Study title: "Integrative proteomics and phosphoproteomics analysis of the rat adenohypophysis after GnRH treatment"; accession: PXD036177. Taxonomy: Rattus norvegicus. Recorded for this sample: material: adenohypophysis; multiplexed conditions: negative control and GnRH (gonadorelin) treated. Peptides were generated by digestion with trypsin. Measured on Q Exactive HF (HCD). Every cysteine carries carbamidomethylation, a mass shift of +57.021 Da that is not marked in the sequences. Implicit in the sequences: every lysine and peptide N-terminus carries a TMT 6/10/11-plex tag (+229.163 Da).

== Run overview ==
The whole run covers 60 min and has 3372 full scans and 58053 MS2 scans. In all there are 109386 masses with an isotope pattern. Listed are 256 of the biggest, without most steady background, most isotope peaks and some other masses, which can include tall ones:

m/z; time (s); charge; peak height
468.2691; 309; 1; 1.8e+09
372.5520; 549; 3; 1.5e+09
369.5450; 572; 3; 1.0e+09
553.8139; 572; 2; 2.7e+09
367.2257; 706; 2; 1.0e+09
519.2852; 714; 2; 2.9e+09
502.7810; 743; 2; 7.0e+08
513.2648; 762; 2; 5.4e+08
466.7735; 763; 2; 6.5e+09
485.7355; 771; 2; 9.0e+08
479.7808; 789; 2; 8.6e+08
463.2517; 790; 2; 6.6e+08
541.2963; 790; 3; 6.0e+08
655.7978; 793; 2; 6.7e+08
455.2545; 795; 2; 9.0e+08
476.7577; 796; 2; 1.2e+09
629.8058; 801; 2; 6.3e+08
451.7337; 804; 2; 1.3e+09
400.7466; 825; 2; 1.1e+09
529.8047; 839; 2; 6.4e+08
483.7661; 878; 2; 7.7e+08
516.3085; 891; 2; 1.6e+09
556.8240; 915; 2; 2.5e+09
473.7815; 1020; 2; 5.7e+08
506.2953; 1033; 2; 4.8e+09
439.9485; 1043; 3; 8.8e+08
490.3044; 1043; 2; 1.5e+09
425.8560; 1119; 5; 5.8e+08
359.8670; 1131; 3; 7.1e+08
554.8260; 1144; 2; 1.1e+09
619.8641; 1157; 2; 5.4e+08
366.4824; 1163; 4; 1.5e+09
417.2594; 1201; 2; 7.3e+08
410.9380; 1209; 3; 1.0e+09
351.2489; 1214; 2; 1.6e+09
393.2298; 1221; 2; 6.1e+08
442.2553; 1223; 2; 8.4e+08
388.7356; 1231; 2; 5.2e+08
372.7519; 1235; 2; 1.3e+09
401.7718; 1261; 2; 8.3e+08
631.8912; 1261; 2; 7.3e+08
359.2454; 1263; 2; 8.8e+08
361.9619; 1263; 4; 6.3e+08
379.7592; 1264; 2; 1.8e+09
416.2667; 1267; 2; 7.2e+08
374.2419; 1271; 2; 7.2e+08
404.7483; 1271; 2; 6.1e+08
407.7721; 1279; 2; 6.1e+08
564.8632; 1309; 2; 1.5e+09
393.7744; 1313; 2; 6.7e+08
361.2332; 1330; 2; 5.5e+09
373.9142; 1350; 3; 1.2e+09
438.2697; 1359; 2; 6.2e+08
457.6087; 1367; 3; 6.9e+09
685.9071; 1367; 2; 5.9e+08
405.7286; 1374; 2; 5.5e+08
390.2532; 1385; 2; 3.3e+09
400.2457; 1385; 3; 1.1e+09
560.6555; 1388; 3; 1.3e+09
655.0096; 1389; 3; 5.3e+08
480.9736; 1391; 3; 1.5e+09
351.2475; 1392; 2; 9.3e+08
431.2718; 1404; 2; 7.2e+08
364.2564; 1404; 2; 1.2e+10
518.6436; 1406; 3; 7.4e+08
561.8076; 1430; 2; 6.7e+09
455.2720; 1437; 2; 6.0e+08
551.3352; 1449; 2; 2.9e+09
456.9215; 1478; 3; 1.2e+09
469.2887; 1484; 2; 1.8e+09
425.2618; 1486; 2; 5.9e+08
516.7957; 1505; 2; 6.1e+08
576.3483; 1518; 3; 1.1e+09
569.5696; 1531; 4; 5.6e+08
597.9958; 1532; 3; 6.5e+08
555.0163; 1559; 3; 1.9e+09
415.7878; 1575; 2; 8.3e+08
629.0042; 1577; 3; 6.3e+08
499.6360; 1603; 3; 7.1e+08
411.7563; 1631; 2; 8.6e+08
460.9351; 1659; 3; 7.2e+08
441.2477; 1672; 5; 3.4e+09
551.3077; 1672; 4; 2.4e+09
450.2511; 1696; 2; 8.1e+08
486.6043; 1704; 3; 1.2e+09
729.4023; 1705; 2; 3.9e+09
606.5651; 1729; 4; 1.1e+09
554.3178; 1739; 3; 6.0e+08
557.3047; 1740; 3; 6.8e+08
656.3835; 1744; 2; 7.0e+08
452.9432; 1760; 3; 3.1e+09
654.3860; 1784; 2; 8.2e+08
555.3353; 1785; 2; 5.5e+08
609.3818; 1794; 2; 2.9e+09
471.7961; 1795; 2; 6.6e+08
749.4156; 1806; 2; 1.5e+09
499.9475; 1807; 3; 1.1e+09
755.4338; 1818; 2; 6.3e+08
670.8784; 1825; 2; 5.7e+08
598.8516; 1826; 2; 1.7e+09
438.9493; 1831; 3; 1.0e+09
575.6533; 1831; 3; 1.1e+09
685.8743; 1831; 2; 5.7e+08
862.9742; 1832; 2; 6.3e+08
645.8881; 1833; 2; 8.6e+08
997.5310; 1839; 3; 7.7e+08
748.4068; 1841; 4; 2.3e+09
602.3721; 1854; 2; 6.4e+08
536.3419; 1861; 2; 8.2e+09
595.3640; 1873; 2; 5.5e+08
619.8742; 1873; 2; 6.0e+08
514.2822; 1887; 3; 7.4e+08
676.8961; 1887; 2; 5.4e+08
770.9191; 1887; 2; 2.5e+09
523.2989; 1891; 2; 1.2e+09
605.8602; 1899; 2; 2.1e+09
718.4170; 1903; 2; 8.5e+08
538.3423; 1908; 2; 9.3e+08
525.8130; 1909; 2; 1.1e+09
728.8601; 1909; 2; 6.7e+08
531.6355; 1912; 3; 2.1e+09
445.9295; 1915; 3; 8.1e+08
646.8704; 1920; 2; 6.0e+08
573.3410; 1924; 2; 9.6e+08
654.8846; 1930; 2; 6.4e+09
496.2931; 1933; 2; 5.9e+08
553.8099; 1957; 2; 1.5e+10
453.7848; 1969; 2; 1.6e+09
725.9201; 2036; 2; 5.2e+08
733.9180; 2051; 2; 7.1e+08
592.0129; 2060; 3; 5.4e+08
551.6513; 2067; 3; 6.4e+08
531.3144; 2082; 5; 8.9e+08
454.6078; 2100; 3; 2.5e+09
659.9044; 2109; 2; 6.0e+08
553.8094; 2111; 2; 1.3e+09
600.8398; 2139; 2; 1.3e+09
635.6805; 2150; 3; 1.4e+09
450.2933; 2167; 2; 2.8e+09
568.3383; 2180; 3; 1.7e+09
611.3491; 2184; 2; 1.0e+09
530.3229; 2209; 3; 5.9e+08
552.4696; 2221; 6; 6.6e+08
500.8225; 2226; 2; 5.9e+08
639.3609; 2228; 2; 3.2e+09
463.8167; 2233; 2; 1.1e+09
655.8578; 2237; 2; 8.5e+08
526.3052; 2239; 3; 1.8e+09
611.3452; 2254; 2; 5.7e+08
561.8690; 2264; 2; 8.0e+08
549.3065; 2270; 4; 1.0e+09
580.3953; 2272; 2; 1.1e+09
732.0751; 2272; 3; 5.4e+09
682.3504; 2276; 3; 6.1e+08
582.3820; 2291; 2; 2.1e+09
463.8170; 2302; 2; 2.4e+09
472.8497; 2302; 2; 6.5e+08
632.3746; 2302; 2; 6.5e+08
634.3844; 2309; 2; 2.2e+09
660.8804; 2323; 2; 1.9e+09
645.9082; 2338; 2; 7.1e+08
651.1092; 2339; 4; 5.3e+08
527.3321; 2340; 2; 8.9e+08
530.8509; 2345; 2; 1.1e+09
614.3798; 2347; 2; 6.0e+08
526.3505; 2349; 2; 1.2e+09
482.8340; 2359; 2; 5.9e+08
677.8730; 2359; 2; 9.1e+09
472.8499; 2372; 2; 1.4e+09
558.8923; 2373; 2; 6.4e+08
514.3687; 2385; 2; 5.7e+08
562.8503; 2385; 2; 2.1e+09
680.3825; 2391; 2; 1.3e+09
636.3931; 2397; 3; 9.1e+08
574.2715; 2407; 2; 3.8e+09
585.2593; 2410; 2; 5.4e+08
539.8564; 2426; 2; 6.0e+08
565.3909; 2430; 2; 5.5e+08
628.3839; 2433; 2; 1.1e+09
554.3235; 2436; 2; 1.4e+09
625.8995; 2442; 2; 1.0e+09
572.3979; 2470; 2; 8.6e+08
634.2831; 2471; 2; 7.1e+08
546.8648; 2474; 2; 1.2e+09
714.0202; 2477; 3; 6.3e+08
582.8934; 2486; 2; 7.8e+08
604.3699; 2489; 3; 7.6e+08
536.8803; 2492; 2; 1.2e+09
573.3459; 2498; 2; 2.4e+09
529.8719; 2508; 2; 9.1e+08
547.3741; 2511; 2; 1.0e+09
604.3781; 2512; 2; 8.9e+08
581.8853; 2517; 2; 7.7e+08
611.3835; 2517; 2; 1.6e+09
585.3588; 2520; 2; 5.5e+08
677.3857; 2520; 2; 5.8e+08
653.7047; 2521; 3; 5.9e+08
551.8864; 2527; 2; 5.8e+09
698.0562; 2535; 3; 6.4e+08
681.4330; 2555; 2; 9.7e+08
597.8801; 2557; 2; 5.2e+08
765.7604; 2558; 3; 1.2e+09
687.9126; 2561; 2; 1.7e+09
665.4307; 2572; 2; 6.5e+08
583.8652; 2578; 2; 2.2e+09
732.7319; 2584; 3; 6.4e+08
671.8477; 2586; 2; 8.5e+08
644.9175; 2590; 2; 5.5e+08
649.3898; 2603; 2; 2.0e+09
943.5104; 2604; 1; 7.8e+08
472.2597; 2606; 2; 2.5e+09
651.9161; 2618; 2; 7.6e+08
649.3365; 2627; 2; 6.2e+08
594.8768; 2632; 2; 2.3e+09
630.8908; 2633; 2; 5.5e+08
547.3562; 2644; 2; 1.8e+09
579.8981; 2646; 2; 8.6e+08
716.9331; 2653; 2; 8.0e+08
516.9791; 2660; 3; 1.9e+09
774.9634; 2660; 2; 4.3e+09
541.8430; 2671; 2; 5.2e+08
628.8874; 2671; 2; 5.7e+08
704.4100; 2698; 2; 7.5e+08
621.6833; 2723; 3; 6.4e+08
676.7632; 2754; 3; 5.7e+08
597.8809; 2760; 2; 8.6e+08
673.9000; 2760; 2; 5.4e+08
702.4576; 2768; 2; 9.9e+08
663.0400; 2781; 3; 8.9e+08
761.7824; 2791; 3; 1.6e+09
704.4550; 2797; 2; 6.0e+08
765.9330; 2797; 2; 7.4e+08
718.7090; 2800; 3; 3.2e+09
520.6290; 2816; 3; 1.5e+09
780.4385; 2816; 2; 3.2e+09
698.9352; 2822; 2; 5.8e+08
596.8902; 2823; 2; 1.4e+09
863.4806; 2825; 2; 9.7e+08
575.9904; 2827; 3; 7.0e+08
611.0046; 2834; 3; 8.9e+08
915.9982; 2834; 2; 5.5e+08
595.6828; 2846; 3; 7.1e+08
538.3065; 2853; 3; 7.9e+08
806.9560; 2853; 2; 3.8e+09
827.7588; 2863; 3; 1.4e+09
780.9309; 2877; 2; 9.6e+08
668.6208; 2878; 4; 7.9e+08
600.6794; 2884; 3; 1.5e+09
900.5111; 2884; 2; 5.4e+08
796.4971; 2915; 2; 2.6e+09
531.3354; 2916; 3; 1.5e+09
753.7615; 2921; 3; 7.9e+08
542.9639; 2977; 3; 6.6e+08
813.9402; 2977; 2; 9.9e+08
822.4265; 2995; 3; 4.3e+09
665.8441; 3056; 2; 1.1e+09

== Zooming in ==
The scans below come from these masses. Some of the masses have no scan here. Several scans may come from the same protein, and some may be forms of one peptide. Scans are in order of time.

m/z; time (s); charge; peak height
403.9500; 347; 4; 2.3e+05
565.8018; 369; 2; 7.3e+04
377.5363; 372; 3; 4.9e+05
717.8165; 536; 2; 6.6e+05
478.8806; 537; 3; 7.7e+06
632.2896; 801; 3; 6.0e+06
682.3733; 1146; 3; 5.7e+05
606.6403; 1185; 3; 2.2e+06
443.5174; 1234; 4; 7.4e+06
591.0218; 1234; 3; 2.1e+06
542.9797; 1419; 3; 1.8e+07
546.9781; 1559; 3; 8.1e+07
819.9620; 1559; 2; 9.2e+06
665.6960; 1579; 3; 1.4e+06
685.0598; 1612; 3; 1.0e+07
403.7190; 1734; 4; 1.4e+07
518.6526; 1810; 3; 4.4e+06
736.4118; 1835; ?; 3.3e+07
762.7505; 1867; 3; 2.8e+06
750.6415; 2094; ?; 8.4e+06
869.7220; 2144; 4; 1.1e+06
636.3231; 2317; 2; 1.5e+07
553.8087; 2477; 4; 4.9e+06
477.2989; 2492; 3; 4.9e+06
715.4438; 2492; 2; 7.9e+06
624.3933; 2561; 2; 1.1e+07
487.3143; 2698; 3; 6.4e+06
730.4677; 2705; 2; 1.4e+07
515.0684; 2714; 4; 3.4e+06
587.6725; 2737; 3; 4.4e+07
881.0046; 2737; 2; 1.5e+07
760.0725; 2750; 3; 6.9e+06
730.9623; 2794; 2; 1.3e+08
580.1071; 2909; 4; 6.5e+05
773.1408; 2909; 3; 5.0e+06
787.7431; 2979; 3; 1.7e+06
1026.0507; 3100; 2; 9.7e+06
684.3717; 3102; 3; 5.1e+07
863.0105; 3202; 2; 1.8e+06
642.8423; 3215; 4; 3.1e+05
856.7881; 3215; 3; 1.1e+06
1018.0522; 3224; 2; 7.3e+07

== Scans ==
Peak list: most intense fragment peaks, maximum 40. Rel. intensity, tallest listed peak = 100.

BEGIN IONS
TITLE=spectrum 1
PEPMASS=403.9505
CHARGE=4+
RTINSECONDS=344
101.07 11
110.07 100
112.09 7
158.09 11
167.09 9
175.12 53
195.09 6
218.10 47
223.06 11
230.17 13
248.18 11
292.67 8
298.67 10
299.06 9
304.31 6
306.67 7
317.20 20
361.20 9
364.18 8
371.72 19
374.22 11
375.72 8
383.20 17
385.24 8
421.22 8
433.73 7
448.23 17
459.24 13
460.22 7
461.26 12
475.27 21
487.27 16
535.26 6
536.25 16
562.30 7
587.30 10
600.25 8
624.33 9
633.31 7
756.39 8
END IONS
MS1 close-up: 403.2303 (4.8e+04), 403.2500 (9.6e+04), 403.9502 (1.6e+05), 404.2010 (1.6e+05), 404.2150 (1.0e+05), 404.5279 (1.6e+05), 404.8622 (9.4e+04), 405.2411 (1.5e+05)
Ranked matches:
* SGSTHGHSGQSWR: 0.99
Marked peaks:
110.07	H immonium
175.12	y(1)
317.20	b(1)
448.23	y(3)
230.17	tag ion
461.26	b(3)
101.07	Q immonium
374.22	b(2)
158.09	y(1)-NH3
361.20	y(2)
167.09	int HG-CO
756.39	b(6)
562.30	b(4)
112.09	R-NH3 immonium
633.31	y(5)
195.09	int HG

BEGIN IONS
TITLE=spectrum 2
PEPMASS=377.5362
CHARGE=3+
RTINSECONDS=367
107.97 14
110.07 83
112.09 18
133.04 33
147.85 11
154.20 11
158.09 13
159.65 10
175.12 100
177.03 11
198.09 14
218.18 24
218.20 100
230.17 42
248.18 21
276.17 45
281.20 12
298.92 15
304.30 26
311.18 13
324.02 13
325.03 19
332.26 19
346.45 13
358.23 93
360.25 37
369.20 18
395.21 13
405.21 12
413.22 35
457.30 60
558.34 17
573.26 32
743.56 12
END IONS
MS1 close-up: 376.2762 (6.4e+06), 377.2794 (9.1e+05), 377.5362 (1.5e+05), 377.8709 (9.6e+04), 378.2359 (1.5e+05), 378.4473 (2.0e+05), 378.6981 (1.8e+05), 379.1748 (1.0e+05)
Ranked matches:
* QVTCHTR: 0.99
Marked peaks:
175.12	y(1)
358.23	b(1)
110.07	H immonium
457.30	b(2)
276.17	y(2)
230.17	tag ion
413.22	y(3)
133.04	C(cam) immonium
573.26	y(4)
112.09	R-NH3 immonium
558.34	b(3)
158.09	y(1)-NH3

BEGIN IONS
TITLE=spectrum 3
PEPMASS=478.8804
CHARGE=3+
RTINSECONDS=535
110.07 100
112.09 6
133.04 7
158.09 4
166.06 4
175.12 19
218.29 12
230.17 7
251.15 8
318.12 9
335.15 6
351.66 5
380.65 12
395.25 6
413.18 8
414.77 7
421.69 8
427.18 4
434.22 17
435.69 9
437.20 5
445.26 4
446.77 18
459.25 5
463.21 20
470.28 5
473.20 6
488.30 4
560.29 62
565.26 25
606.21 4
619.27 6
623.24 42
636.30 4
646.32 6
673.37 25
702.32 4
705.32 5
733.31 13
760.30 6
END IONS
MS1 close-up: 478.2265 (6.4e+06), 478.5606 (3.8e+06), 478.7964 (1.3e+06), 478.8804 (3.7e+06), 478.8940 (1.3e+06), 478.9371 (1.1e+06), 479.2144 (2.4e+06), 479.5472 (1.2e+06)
Ranked matches:
* DGGCNHMVCR: 0.99
Marked peaks:
110.07	H immonium
565.26	y(4)
175.12	y(1)
434.22	y(3)
733.31	b(5)
435.69	b(6)++
318.12	y(2)-NH3
230.17	tag ion
133.04	C(cam) immonium
619.27	b(4)
473.20	parent-NH3+++
335.15	y(2)
112.09	R-NH3 immonium
351.66	y(5)++
705.32	a(5)
459.25	b(3)
427.18	b(6)-NH3++
702.32	y(5)
158.09	y(1)-NH3
Probable second peptide in the scan: SQDLHCGACR [z=3] - b(2) 445.26, y(4) 463.21, b(3) 560.29, y(5) 623.24, b(4) 673.37, y(6) 760.30

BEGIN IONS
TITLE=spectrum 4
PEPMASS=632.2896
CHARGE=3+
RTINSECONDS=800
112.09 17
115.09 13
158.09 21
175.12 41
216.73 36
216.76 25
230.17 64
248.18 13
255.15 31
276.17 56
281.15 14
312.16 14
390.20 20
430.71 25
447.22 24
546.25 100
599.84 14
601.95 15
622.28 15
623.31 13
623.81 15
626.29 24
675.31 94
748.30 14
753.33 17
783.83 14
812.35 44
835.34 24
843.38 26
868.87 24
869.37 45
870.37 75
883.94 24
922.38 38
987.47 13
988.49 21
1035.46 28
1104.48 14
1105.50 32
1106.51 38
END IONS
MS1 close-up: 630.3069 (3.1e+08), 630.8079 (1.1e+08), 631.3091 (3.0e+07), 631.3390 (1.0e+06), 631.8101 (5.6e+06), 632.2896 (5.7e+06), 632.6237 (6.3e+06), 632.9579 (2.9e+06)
Ranked matches:
* CGPCRLSSSDCGGPR: 0.99
Marked peaks:
546.25	y(5)
675.31	b(10)++
230.17	tag ion
812.35	b(13)++
175.12	y(1)
922.38	y(9)
255.15	y(2)-NH3
1035.46	y(10)
843.38	b(5)-NH3
430.71	b(5)++
447.22	b(2)
626.29	parent-H2O+++
835.34	y(8)
158.09	y(1)-NH3
390.20	b(1)
753.33	y(14)++
112.09	R-NH3 immonium
783.83	b(12)++
312.16	y(3)-NH3
748.30	y(7)

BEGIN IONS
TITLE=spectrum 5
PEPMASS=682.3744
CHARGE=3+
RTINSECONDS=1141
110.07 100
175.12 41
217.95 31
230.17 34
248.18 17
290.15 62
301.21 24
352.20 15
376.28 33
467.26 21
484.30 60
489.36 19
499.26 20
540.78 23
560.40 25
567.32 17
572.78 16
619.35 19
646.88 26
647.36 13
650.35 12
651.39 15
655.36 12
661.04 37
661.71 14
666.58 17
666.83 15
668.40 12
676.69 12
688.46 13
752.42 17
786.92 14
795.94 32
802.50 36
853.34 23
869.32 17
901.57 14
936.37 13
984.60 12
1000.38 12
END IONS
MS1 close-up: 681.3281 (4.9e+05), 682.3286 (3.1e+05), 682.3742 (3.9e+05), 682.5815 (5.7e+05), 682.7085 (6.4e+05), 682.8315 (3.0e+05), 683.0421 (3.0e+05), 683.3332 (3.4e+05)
Ranked matches:
* M[+15.9949]VQQHQM[+15.9949]VNQALK: 0.99
Marked peaks:
110.07	H immonium
661.04	parent-CH4SO+++
802.50	y(5)
230.17	tag ion
376.28	y(1)
560.40	y(3)
499.26	b(6)++
489.36	y(2)
572.78	b(7)++
901.57	y(6)
688.46	y(4)
984.60	y(7)-CH4SO
668.40	b(4)-CH4SO
676.69	parent-NH3+++

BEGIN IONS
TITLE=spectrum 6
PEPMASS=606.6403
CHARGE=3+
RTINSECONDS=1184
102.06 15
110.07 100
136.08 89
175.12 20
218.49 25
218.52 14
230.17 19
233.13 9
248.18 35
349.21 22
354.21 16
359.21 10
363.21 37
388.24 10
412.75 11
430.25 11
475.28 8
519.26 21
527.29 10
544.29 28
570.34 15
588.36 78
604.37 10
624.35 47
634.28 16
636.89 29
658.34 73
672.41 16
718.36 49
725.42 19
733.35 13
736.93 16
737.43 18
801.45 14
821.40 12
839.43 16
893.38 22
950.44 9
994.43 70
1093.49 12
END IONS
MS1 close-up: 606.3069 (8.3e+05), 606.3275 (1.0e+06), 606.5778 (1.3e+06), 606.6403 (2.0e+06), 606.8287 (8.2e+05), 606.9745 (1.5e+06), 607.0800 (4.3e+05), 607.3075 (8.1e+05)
Ranked matches:
* ASISHVTCVDQSER: 0.98
Marked peaks:
110.07	H immonium
588.36	b(4)
994.43	y(8)
363.21	b(5)++
893.38	y(7)
519.26	y(4)
175.12	y(1)
230.17	tag ion
725.42	b(5)
354.21	b(5)-H2O++
634.28	y(5)
102.06	E immonium
570.34	b(4)-H2O
733.35	y(6)
1093.49	y(9)
412.75	b(6)++
388.24	b(2)

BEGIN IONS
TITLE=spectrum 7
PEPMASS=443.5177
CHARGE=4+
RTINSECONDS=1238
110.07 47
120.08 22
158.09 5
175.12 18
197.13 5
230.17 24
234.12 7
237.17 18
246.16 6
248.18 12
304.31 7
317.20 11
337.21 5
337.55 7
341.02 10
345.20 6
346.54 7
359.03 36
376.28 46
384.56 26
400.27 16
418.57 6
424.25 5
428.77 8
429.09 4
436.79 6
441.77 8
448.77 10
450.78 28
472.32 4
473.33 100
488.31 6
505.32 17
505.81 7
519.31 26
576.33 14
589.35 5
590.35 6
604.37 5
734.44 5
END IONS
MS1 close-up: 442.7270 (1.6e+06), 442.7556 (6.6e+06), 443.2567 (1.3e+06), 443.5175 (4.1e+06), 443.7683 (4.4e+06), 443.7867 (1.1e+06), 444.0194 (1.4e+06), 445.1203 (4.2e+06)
Ranked matches:
* DKPTHNFPK: 0.99
Marked peaks:
473.33	y(2)
110.07	H immonium
376.28	y(1)
450.78	b(4)++
384.56	b(6)+++
519.31	b(5)++
230.17	tag ion
120.08	F immonium
237.17	y(2)++
576.33	b(6)++
441.77	b(4)-H2O++
346.54	b(5)+++
345.20	b(1)
734.44	y(4)

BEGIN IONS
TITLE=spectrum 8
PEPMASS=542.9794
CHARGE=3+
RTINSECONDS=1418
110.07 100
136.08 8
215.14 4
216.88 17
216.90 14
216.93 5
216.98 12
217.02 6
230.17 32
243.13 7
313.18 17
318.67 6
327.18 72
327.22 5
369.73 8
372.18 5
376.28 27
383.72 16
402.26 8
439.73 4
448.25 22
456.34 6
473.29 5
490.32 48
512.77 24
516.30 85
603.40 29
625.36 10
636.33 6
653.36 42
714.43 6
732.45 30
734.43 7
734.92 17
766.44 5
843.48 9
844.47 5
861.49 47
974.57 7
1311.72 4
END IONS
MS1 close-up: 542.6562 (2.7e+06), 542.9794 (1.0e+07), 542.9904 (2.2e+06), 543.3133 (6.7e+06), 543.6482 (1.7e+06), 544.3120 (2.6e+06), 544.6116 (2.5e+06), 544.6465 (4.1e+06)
Ranked matches:
* TANHLEELNK: 0.99
Marked peaks:
110.07	H immonium
516.30	b(3)
327.18	b(4)++
490.32	y(2)
861.49	y(5)
653.36	b(4)
230.17	tag ion
732.45	y(4)
603.40	y(3)
376.28	y(1)
512.77	b(7)++
448.25	b(6)++
383.72	b(5)++
625.36	a(4)
843.48	y(5)-H2O
402.26	b(2)
974.57	y(6)
243.13	int LE
318.67	b(4)-NH3++
714.43	y(4)-H2O
636.33	b(4)-NH3
844.47	y(5)-NH3
766.44	b(5)
372.18	int LEE
473.29	y(2)-NH3
439.73	b(6)-NH3++
215.14	int LE-CO

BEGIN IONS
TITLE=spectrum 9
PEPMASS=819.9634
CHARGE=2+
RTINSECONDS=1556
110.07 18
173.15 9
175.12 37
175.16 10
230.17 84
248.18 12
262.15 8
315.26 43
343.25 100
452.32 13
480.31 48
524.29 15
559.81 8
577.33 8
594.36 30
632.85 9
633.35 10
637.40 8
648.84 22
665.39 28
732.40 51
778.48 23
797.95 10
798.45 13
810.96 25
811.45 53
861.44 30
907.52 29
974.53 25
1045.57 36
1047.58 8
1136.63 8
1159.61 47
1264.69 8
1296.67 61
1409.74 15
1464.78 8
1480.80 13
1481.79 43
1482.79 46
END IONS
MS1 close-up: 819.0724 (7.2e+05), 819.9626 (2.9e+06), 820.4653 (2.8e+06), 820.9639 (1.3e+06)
Ranked matches:
* LHNAIEGTAQLSR: 0.99
Marked peaks:
343.25	b(1)
230.17	tag ion
1296.67	y(12)
811.45	parent-NH3++
732.40	y(7)
480.31	b(2)
1159.61	y(11)
315.26	a(1)
175.12	y(1)
1045.57	y(10)
861.44	y(8)
594.36	b(3)
907.52	b(6)
665.39	b(4)
974.53	y(9)
810.96	parent-H2O++
778.48	b(5)
648.84	y(12)++
110.07	H immonium
524.29	b(8)-H2O++
452.32	a(2)
633.35	b(10)++ isotope
632.85	b(10)++
1264.69	b(10)
559.81	b(9)-H2O++
577.33	b(3)-NH3
262.15	y(2)
1136.63	b(9)
637.40	a(4)
1047.58	b(8)-H2O

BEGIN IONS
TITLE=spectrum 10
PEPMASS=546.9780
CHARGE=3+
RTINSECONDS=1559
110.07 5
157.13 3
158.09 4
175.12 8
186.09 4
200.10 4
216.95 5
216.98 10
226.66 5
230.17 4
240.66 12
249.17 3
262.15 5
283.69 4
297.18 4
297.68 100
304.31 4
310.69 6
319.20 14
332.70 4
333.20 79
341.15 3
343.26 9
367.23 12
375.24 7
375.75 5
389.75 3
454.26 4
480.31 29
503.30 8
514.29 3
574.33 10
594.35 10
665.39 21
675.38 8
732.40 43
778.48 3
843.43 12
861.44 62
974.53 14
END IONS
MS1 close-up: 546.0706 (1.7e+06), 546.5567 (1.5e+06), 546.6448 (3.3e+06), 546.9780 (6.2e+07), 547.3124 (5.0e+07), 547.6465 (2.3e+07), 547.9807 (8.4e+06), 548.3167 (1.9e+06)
The same neutral mass as scan 9, at another charge and at about the same time. Shared peaks include that scan's b(3), b(4), b(5), y(1), y(2), y(7), y(8) and y(9).
Ranked matches:
* LHNAIEGTAQLSR: 0.99
Marked peaks:
297.68	b(3)++
333.20	b(4)++
861.44	y(8)
732.40	y(7)
480.31	b(2)
665.39	b(4)
974.53	y(9)
843.43	y(8)-H2O
240.66	b(2)++
594.35	b(3)
574.33	y(5)
343.26	b(1)
503.30	y(4)
175.12	y(1)
675.38	y(6)
375.24	y(3)
262.15	y(2)
110.07	H immonium
230.17	tag ion
158.09	y(1)-NH3
186.09	int NA
454.26	b(6)++
200.10	int AQ
389.75	b(5)++
778.48	b(5)

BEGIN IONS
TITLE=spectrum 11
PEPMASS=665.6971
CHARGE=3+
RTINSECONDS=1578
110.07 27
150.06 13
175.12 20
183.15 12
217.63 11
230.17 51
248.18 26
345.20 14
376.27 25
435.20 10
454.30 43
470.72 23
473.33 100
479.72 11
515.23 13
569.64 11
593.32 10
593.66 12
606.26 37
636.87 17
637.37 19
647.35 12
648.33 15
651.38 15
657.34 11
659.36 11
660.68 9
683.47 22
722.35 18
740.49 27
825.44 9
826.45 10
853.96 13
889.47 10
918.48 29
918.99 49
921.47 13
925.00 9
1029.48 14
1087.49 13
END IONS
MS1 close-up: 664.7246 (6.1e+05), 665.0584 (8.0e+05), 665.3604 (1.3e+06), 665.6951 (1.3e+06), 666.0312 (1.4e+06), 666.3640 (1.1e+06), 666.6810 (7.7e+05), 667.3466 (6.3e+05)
Ranked matches:
* DYVDYSDSSKK via the M+1 peak: 0.50
* another sequence or form: 0.50
Marked peaks:
230.17	tag ion
454.30	y(4)++
376.27	y(1)
637.37	y(7)++ isotope
722.35	b(4)
636.87	y(7)++
345.20	b(1)
1087.49	b(7)
659.36	parent-H2O+++
825.44	y(10)++

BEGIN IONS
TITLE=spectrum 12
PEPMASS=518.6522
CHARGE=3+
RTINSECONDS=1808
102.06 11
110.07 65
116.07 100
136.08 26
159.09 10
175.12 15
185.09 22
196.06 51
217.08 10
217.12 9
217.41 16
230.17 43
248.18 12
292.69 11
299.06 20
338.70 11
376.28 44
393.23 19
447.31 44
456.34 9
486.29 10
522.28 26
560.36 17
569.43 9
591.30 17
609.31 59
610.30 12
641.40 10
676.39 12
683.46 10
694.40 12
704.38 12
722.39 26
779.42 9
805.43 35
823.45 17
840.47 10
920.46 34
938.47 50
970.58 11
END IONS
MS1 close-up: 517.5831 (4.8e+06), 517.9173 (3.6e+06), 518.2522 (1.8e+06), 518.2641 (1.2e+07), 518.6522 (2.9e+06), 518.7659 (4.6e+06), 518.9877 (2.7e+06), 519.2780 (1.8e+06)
Ranked matches:
* ILLNTEGHAK: 0.99
Marked peaks:
110.07	H immonium
376.28	y(1)
447.31	y(2)
230.17	tag ion
292.69	y(3)++
102.06	E immonium
970.58	b(7)
683.46	b(4)
641.40	y(4)
456.34	b(2)
569.43	b(3)

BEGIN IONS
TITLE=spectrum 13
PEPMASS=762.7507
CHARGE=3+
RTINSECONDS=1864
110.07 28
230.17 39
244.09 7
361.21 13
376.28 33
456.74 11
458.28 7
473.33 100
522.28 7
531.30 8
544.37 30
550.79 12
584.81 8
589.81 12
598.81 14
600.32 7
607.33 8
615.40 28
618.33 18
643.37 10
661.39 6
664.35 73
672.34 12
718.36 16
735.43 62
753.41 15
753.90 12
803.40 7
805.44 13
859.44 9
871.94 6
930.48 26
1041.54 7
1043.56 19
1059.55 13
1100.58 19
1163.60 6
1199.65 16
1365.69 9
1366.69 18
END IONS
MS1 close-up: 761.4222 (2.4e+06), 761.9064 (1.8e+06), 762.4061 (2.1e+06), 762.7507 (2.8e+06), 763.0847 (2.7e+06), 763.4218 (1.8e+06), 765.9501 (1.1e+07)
Ranked matches:
* ATESPGSALGVQDTQAAPK: 0.99
Marked peaks:
473.33	y(2)
230.17	tag ion
376.28	y(1)
544.37	y(3)
615.40	y(4)
930.48	b(8)
1043.56	b(9)
1100.58	b(10)
618.33	b(4)
1199.65	b(11)
859.44	b(7)
531.30	b(3)
600.32	b(4)-H2O
244.09	int QD

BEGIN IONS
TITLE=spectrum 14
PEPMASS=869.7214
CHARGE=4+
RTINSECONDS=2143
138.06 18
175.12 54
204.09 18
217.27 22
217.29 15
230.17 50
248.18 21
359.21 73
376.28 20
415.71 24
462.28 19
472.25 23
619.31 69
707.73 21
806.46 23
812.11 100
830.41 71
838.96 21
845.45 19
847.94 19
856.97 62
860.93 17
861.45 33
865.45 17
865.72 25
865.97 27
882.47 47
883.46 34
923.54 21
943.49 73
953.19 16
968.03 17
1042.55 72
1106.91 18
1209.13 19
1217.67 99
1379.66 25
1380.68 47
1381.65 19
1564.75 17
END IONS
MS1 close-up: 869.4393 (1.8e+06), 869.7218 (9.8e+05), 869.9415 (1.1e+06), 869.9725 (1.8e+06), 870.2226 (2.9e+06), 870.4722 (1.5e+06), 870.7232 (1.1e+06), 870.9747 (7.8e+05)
Ranked matches:
* ACSAPGGLVPSEKPPTMSQAQPSIPRPTR: 0.90
Marked peaks:
812.11	y(20)+++
1217.67	y(20)++
943.49	b(8)
1042.55	b(9)
830.41	b(7)
619.31	b(4)
856.97	b(13)++
175.12	y(1)
230.17	tag ion
882.47	y(16)++
923.54	y(8)
707.73	y(17)+++
1209.13	y(20)-NH3++
462.28	y(8)++
865.45	parent-NH3++++
953.19	y(25)+++

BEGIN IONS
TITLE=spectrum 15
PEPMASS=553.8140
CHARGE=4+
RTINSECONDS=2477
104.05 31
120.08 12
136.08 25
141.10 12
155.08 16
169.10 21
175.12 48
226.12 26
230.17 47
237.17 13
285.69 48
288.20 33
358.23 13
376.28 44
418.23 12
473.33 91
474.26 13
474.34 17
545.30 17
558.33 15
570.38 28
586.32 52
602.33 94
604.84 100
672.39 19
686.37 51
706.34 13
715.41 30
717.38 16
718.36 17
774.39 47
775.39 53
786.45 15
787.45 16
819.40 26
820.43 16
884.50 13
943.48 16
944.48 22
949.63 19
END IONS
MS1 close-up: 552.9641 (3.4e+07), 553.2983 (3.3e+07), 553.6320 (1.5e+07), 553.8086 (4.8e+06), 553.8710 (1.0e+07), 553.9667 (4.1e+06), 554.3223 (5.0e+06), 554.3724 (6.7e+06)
Ranked matches:
* MLFKDDYPSSPPK: 0.90
Marked peaks:
604.84	b(6)++
473.33	y(2)
686.37	b(7)++
285.69	y(3)++
230.17	tag ion
376.28	y(1)
104.05	M immonium
570.38	y(3)
136.08	Y immonium
237.17	y(2)++
120.08	F immonium
Probable second peptide in the scan: MGPAMGPALGAGIER [z=3] - y(1) 175.12, b(2) 418.23, b(4) 586.32, y(6) 602.33, y(7) 715.41, b(6) 774.39, y(8) 786.45

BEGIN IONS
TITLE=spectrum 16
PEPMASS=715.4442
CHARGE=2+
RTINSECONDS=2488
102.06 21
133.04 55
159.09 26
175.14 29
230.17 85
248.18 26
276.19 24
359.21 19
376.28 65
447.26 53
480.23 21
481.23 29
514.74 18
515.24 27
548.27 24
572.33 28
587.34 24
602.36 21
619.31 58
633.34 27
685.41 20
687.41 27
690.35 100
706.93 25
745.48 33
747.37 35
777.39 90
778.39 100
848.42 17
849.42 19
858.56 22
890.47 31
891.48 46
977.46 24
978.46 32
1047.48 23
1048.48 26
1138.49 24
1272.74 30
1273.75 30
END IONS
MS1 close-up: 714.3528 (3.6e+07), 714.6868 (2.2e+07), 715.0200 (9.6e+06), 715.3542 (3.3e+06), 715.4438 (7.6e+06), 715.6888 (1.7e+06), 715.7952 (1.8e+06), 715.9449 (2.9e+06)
Ranked matches:
* ENVLGALQK: 0.90
Marked peaks:
230.17	tag ion
376.28	y(1)
745.48	y(5)
572.33	b(3)
706.93	parent-NH3++
858.56	y(6)
102.06	E immonium
685.41	b(4)
359.21	b(1)

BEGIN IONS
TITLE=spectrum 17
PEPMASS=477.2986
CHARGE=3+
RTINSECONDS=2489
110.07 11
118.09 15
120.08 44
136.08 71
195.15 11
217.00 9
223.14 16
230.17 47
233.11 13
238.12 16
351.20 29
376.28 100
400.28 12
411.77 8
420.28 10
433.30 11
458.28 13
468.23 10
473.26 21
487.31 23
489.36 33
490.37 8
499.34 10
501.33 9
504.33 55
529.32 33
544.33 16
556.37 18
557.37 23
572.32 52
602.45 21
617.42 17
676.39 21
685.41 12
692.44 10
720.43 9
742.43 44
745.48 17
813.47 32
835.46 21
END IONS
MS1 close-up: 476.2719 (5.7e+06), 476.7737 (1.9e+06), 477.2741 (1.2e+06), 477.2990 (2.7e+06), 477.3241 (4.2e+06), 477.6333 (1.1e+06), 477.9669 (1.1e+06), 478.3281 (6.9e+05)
Same neutral mass as scan 16, at another charge and at about the same time. Shared peaks include that scan's b(3), b(4), y(1) and y(5).
Ranked matches:
* ENVLGALQK: 0.99
Marked peaks:
376.28	y(1)
504.33	y(2)
572.32	b(3)
230.17	tag ion
742.43	b(5)
813.47	b(6)
487.31	y(2)-NH3
473.26	b(2)
745.48	y(5)
617.42	y(3)
544.33	a(3)
685.41	b(4)

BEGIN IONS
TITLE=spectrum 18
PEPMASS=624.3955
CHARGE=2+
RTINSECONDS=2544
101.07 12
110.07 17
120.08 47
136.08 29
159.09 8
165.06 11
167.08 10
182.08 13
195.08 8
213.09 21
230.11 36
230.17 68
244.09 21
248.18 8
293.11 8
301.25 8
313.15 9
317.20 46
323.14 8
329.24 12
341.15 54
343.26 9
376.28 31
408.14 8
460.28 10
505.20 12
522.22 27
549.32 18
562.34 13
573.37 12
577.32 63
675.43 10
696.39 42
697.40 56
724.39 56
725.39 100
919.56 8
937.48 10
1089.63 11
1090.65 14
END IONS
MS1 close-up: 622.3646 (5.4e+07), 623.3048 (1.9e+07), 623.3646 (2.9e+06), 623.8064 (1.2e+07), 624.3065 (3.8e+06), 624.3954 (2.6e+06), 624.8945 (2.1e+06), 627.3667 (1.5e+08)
Ranked matches:
* VMLIGEK: 0.90
Marked peaks:
230.17	tag ion
376.28	y(1)
562.34	y(3)
573.37	b(3)
329.24	b(1)
460.28	b(2)
675.43	y(4)
919.56	y(6)
301.25	a(1)

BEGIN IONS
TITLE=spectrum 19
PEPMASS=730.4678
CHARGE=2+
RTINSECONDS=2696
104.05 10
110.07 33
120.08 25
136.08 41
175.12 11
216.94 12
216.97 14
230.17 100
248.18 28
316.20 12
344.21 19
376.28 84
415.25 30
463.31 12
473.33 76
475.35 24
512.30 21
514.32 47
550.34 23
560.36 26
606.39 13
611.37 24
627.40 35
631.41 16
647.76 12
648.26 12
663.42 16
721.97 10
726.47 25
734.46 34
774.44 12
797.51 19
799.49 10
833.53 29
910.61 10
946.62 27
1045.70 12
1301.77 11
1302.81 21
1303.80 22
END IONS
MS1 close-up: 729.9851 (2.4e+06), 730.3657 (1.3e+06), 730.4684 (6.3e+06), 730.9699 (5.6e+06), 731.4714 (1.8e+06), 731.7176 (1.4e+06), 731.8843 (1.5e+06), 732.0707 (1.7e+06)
Ranked matches:
* NAVIVALSSK: 0.99
Marked peaks:
230.17	tag ion
376.28	y(1)
514.32	b(3)
627.40	b(4)
734.46	y(5)
415.25	b(2)
833.53	y(6)
946.62	y(7)
726.47	b(5)
550.34	y(3)
344.21	b(1)
797.51	b(6)
663.42	y(4)
463.31	y(2)
1045.70	y(8)
910.61	b(7)

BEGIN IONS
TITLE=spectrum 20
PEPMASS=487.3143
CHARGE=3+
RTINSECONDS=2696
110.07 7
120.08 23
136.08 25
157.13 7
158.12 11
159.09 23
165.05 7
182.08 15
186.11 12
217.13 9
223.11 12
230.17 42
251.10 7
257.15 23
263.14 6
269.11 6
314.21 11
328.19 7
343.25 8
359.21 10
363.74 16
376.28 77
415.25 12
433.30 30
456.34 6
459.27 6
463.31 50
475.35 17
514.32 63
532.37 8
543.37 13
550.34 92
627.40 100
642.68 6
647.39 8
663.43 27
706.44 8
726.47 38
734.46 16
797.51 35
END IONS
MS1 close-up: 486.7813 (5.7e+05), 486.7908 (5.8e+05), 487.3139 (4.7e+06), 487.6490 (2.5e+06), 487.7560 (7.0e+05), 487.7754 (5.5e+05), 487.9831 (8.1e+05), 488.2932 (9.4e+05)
The same neutral mass as scan 19, at another charge and at about the same time. Shared peaks include scan 19's b(4), b(5), b(6), y(1), y(2), y(3), y(4) and y(5).
Ranked matches:
* NAVIVALSSK: 0.99
Marked peaks:
627.40	b(4)
550.34	y(3)
376.28	y(1)
514.32	b(3)
463.31	y(2)
230.17	tag ion
726.47	b(5)
797.51	b(6)
663.43	y(4)
734.46	y(5)
415.25	b(2)

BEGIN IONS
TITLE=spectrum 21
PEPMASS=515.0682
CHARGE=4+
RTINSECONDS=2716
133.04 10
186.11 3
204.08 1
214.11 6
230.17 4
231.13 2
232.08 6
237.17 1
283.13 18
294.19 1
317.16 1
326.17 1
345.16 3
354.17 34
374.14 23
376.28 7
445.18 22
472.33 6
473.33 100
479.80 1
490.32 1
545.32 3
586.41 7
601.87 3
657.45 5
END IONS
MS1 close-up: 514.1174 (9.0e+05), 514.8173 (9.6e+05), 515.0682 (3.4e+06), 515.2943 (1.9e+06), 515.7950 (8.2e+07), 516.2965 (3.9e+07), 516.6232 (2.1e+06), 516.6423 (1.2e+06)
Ranked matches:
* KIEEMLPLGPNK via the M+1 peak: 0.90
Marked peaks:
376.28	y(1)
230.17	tag ion
601.87	b(6)++
545.32	b(5)++
490.32	y(2)
294.19	y(3)++
479.80	b(4)++

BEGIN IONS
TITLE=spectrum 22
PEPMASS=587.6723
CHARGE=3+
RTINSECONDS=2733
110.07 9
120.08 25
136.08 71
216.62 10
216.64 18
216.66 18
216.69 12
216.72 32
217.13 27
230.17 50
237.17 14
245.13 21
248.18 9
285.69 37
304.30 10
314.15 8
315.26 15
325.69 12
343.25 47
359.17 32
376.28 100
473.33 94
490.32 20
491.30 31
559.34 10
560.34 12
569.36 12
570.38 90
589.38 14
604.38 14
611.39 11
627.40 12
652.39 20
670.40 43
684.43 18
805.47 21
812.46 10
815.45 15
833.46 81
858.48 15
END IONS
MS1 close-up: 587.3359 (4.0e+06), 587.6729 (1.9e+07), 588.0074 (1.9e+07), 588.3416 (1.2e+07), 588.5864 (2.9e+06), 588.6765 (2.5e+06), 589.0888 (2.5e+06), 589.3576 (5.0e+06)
Ranked matches:
* IPETYPFNPPK: 0.99
Marked peaks:
376.28	y(1)
473.33	y(2)
570.38	y(3)
833.46	b(5)
136.08	Y immonium
230.17	tag ion
343.25	b(1)
670.40	b(4)
285.69	y(3)++
359.17	int PFN
217.13	int PF-CO
120.08	F immonium
805.47	a(5)
245.13	int PF
652.39	b(4)-H2O
684.43	y(4)
315.26	a(1)
815.45	b(5)-H2O
237.17	y(2)++
569.36	b(3)

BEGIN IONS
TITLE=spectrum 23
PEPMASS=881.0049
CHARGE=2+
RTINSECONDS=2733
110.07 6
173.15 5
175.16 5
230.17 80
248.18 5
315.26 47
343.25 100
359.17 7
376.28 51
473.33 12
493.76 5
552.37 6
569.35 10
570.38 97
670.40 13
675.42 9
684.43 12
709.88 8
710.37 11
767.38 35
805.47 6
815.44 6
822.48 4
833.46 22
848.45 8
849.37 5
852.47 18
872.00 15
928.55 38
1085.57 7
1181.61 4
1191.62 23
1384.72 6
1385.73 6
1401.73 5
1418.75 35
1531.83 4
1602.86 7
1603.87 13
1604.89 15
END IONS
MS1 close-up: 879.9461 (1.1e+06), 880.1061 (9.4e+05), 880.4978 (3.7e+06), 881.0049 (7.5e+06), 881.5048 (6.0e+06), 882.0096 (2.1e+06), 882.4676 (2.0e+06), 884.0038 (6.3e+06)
Same neutral mass as scan 22, in a different charge state and at about the same time. Shared peaks include scan 22's b(1), b(3), b(4), b(5), y(1), y(2), y(3) and y(4).
Ranked matches:
* IPETYPFNPPK: 0.99
Marked peaks:
343.25	b(1)
570.38	y(3)
230.17	tag ion
376.28	y(1)
315.26	a(1)
928.55	y(6)
1418.75	y(10)
1191.62	b(8)
833.46	b(5)
872.00	parent-H2O++
670.40	b(4)
684.43	y(4)
473.33	y(2)
569.35	b(3)
709.88	y(10)++
359.17	int PFN
1385.73	b(10)
552.37	y(3)-H2O
805.47	a(5)
815.44	b(5)-H2O
1401.73	y(10)-NH3

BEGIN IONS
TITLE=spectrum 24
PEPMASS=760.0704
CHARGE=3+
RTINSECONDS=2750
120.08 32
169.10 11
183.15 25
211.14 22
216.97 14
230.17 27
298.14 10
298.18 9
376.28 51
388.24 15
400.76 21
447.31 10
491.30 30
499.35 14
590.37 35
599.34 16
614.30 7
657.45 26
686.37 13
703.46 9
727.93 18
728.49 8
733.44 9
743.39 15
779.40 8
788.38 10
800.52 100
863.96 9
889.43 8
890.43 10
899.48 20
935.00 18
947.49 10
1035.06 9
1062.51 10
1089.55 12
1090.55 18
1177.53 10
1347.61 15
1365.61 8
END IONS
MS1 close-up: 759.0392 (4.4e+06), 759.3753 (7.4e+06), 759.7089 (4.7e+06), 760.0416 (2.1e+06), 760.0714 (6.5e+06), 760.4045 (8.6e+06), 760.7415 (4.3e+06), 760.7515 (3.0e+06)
Ranked matches:
* GTPNSGGFDDSTLPLVDK: 0.99
Marked peaks:
376.28	y(1)
590.37	y(3)
120.08	F immonium
491.30	y(2)
230.17	tag ion
183.15	int LP-CO
211.14	int LP
400.76	y(5)++
599.34	b(4)
388.24	b(2)
1347.61	b(12)-H2O
743.39	b(6)
686.37	b(5)
947.49	b(8)
1177.53	b(10)
1062.51	b(9)
703.46	y(4)
1365.61	b(12)

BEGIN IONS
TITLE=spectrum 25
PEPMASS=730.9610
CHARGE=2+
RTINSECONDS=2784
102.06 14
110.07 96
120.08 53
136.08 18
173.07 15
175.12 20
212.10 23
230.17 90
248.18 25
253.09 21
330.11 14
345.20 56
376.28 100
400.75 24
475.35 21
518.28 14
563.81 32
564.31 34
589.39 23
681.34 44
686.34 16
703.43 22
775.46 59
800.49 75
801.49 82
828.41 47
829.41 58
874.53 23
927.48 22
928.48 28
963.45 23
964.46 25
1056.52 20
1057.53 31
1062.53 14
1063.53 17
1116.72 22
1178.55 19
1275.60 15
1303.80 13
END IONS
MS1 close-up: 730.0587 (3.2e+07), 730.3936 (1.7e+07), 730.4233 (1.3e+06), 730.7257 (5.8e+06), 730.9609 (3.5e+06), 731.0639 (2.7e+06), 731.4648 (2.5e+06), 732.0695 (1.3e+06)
Ranked matches: unidentified

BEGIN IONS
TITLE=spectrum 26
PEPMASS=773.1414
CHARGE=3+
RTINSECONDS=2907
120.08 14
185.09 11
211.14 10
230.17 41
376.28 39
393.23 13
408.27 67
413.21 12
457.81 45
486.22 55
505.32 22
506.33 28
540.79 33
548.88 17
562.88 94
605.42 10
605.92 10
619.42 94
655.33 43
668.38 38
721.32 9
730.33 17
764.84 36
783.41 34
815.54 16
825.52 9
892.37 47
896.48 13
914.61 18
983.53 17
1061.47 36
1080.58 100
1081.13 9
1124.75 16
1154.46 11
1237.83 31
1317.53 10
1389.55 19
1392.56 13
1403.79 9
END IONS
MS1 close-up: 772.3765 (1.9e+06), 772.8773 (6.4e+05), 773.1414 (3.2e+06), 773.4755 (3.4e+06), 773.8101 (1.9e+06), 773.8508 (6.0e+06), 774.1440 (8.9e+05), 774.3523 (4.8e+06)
Ranked matches:
* LKDVPLLPSLDYEK: 0.99
Marked peaks:
1080.58	y(7)
619.42	b(7)++
562.88	b(6)++
408.27	b(3)++
457.81	b(4)++
230.17	tag ion
376.28	y(1)
668.38	y(3)
783.41	y(4)
540.79	y(7)++
1237.83	b(7)
506.33	b(5)++
505.32	y(2)
914.61	b(4)
983.53	y(6)
815.54	b(3)
1124.75	b(6)
896.48	y(5)
413.21	int PSLD
185.09	int PS
211.14	int PL
1403.79	y(10)
825.52	b(11)++

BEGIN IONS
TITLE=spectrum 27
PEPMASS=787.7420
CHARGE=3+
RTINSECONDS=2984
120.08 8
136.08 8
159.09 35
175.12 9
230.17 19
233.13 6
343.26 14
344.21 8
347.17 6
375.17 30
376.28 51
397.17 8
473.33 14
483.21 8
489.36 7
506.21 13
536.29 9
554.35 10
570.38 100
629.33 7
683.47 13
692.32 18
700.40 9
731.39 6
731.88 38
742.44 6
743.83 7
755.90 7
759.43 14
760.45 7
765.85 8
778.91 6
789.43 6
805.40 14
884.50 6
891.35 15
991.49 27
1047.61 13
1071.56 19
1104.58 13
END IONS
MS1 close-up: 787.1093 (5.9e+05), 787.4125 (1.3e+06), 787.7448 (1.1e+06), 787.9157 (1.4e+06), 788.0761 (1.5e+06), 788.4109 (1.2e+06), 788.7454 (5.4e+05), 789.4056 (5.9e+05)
Ranked matches:
* NPLSTSNQWLWISDDTVR: 0.99
Marked peaks:
159.09	W immonium
991.49	y(8)
1071.56	b(8)
230.17	tag ion
692.32	y(6)
805.40	y(7)
1104.58	y(9)
554.35	b(3)
175.12	y(1)
344.21	b(1)
742.44	b(5)

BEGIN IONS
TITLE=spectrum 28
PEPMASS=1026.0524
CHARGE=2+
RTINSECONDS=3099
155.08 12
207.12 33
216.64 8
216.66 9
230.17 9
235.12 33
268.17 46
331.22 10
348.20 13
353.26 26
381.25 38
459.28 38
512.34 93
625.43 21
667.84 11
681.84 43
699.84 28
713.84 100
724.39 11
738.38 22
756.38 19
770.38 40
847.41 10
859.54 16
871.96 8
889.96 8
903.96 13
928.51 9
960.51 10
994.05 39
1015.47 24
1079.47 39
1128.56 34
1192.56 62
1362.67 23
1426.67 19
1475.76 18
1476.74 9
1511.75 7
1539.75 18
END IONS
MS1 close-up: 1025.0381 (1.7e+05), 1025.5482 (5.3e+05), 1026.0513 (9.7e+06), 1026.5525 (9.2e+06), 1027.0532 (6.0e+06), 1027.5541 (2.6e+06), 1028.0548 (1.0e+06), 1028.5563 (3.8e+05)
Ranked matches:
* TQPM[+15.9949]TCDLPHLPGLLL: 0.95
Marked peaks:
713.84	b(10)++
512.34	y(5)
1192.56	b(8)
268.17	int LPG
770.38	b(11)++
994.05	parent-CH4SO++
1079.47	b(7)
381.25	int LPGL
459.28	b(2)
1128.56	b(8)-CH4SO
207.12	int PH-CO
235.12	int PH
1015.47	b(7)-CH4SO
1362.67	b(10)-CH4SO
625.43	y(6)
1426.67	b(10)
1539.75	b(11)
1475.76	b(11)-CH4SO
859.54	y(8)
903.96	b(14)++
348.20	int LPH
155.08	int PG
331.22	b(1)
847.41	b(13)++
960.51	b(15)++
230.17	tag ion
1511.75	a(11)

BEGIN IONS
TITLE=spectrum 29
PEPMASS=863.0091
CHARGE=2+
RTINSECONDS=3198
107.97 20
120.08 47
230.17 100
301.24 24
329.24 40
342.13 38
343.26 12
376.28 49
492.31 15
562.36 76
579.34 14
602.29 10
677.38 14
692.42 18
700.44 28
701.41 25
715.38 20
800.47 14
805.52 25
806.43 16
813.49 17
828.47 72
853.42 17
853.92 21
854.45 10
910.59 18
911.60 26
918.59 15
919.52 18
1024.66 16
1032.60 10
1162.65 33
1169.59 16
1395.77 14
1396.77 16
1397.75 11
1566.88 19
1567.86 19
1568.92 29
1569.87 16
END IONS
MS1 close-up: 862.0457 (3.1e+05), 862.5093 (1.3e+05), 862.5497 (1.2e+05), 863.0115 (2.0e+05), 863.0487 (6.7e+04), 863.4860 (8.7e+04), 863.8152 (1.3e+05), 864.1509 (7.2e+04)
Ranked matches:
* VYSLLLEDWK via the M+1 peak: 0.99
Marked peaks:
230.17	tag ion
562.36	y(2)
376.28	y(1)
329.24	b(1)
1162.65	b(8)
301.24	a(1)
919.52	y(5)
692.42	b(4)
806.43	y(4)
1396.77	y(9) isotope
918.59	b(6)
492.31	b(2)
1395.77	y(9)
677.38	y(3)
579.34	b(3)
1032.60	y(6)

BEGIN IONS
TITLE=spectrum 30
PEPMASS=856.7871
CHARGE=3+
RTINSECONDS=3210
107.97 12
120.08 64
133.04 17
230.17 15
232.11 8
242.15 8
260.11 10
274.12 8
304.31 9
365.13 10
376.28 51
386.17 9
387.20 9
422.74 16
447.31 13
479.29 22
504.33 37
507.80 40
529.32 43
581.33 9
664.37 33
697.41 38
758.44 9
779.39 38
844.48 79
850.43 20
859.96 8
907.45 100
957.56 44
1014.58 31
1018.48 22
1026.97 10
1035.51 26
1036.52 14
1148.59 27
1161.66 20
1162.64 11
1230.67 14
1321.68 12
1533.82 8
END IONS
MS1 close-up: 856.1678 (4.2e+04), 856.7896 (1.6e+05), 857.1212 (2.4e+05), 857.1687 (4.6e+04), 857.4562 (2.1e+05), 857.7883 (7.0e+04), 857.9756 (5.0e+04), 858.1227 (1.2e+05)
Ranked matches:
* LADPAFIGFCVLQGADCGAK: 0.99
Marked peaks:
907.45	y(7)
844.48	b(6)
120.08	F immonium
376.28	y(1)
957.56	b(7)
529.32	b(3)
779.39	y(5)
697.41	b(5)
504.33	y(3)
664.37	y(4)
1014.58	b(8)
1148.59	y(9)
1035.51	y(8)
1018.48	y(8)-NH3
850.43	y(6)
1161.66	b(9)
133.04	C(cam) immonium
230.17	tag ion
447.31	y(2)
1321.68	b(10)
365.13	int GFC
260.11	int CV
242.15	int LQ
232.11	int CV-CO
1533.82	b(12)

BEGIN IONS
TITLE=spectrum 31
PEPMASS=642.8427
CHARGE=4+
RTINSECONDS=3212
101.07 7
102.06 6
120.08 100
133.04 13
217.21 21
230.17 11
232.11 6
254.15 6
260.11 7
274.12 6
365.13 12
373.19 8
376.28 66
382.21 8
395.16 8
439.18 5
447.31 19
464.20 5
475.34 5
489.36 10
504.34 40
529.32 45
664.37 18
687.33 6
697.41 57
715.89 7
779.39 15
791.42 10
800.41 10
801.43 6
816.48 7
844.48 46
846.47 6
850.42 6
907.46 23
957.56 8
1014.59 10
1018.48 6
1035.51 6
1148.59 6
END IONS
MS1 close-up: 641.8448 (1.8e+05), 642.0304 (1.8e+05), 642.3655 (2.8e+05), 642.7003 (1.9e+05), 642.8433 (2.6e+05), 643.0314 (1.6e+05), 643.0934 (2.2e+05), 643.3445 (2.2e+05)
Same neutral mass as scan 30, at another charge and at about the same time. Recurring here: scan 30's y(1), y(2), y(3), y(4), y(5), y(7), y(8) and y(9).
Ranked matches:
* LADPAFIGFCVLQGADCGAK: 0.99
Marked peaks:
120.08	F immonium
376.28	y(1)
697.41	b(5)
844.48	b(6)
529.32	b(3)
504.34	y(3)
907.46	y(7)
447.31	y(2)
664.37	y(4)
779.39	y(5)
133.04	C(cam) immonium
365.13	int GFC
230.17	tag ion
1014.59	b(8)
957.56	b(7)
373.19	int CVL
816.48	a(6)
260.11	int CV
101.07	Q immonium
1035.51	y(8)
1018.48	y(8)-NH3
232.11	int CV-CO
1148.59	y(9)
464.20	int GFCV

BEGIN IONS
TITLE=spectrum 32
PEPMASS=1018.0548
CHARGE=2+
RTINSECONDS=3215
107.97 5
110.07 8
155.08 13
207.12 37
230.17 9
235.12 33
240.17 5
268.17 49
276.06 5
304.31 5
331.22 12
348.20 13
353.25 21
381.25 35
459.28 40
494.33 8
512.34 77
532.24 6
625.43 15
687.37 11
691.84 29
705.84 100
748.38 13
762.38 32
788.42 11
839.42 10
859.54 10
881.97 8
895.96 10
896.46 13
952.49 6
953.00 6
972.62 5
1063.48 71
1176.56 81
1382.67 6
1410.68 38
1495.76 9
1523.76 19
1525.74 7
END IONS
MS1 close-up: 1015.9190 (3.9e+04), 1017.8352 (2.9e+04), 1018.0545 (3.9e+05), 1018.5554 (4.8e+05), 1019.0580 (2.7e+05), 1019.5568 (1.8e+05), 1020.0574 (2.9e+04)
Compared with scan 28, this peptide measures about 16.00 Da lighter. Recurring here: that scan's b(1), b(2), y(5), y(6) and y(8). Shifted by that mass, divided by the ion's charge: that scan's b(7) to 1063.48, b(8) to 1176.56, b(10) to 1410.68, b(10)++ to 705.84, b(11) to 1523.76.
Ranked matches:
* TQPMTCDLPHLPGLLL: 0.99
Marked peaks:
705.84	b(10)++
1176.56	b(8)
512.34	y(5)
1063.48	b(7)
268.17	int LPG
459.28	b(2)
1410.68	b(10)
207.12	int PH-CO
381.25	int LPGL
235.12	int PH
762.38	b(11)++
1523.76	b(11)
625.43	y(6)
896.46	b(14)++ isotope
155.08	int PG
348.20	int LPH
331.22	b(1)
687.37	b(4)
788.42	b(5)
839.42	b(13)++
859.54	y(8)
895.96	b(14)++
1495.76	a(11)
230.17	tag ion
110.07	H immonium
1382.67	a(10)
972.62	y(9)
276.06	int CD

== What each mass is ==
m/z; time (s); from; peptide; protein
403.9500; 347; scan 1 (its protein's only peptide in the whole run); SGSTHGHSGQSWR; Fam120b (rests on one peptide)
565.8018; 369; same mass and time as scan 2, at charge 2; QVTCHTR; Usp30
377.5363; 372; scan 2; QVTCHTR; Usp30
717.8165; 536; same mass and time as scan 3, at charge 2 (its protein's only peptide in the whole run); DGGCNHMVCR; Arih1 (rests on one peptide)
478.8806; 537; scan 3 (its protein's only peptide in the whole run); DGGCNHMVCR; Arih1 (rests on one peptide)
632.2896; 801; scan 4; CGPCRLSSSDCGGPR; Lhb
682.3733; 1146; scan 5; M[+15.9949]VQQHQM[+15.9949]VNQALK; Bola3
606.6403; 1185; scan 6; ASISHVTCVDQSER; C2cd2l
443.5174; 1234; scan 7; DKPTHNFPK; Pfkfb2
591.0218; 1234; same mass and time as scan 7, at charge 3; DKPTHNFPK; Pfkfb2
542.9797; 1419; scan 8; TANHLEELNK; Bag1
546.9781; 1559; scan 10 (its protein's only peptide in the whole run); LHNAIEGTAQLSR; Dkc1 (rests on one peptide)
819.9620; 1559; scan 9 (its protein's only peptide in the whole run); LHNAIEGTAQLSR; Dkc1 (rests on one peptide)
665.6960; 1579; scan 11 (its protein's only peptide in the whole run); DYVDYSDSSKK via the M+1 peak (only a guess); Dkc1, if the peptide is right (rests on one peptide)
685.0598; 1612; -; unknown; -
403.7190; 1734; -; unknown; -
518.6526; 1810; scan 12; ILLNTEGHAK; Stk4
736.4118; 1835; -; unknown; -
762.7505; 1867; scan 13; ATESPGSALGVQDTQAAPK; Usp30
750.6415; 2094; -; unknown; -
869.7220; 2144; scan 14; ACSAPGGLVPSEKPPTMSQAQPSIPRPTR; C2cd2l
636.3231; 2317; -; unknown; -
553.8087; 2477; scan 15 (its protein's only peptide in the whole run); MLFKDDYPSSPPK; Ube2i (rests on one peptide)
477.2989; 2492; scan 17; ENVLGALQK; Armc9
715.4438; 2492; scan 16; ENVLGALQK; Armc9
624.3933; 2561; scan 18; VMLIGEK; Bag1
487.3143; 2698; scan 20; NAVIVALSSK; Ube2k
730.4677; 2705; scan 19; NAVIVALSSK; Ube2k
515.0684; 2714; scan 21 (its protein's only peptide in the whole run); KIEEMLPLGPNK via the M+1 peak; Fam120b (rests on one peptide)
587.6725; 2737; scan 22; IPETYPFNPPK; Ube2k
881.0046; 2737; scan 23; IPETYPFNPPK; Ube2k
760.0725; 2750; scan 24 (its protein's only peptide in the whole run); GTPNSGGFDDSTLPLVDK; Arvcf (rests on one peptide)
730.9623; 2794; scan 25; unknown; -
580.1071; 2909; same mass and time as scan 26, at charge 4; LKDVPLLPSLDYEK; Armc9
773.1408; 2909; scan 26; LKDVPLLPSLDYEK; Armc9
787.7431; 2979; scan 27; NPLSTSNQWLWISDDTVR; Usp30
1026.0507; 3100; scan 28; TQPM[+15.9949]TCDLPHLPGLLL; Lhb
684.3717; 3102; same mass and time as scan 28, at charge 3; TQPM[+15.9949]TCDLPHLPGLLL; Lhb
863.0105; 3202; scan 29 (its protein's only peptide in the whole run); VYSLLLEDWK via the M+1 peak; Fam120b (rests on one peptide)
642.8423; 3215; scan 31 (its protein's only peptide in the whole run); LADPAFIGFCVLQGADCGAK; Uap1l1 (rests on one peptide)
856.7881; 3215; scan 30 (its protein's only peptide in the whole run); LADPAFIGFCVLQGADCGAK; Uap1l1 (rests on one peptide)
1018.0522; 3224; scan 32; TQPMTCDLPHLPGLLL; Lhb

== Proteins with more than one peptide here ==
- Scans 1, 21 and 29: 3 peptides of Constitutive coactivator of peroxisome proliferator-activated receptor gamma (Fam120b, A0A0G2K8J8). These scans cover residues 283-294, 506-515 and 756-768 of its 789 residues.
- Scans 2, 13 and 27: 3 peptides of Ubiquitin carboxyl-terminal hydrolase 30 (Usp30, D3ZPG5). These scans cover residues 202-208, 370-388 and 465-482 of its 517 residues.
- Scans 4, 28 and 32: 2 peptides of Lutropin subunit beta (Lhb, P01230). These scans cover residues 110-140 of its 141 residues.
- Scans 6 and 14: 2 peptides of C2CD2-like (C2cd2l, F7EUW3). These scans cover residues 135-148 and 259-287 of its 708 residues.
- Scans 8 and 18: 2 peptides of BAG family molecular chaperone regulator 1 (Bag1, B0K019). These scans cover residues 228-234 and 256-265 of its 358 residues.
- Scans 16, 17 and 26: 2 peptides of LisH domain-containing protein ARMC9 (Armc9, A1A5P5). These scans cover residues 308-321 and 434-442 of its 730 residues.
- Scans 19, 20, 22 and 23: 2 peptides of Ubiquitin-conjugating enzyme E2 K (Ube2k, A6JDD4). These scans cover residues 62-72 and 177-186 of its 200 residues.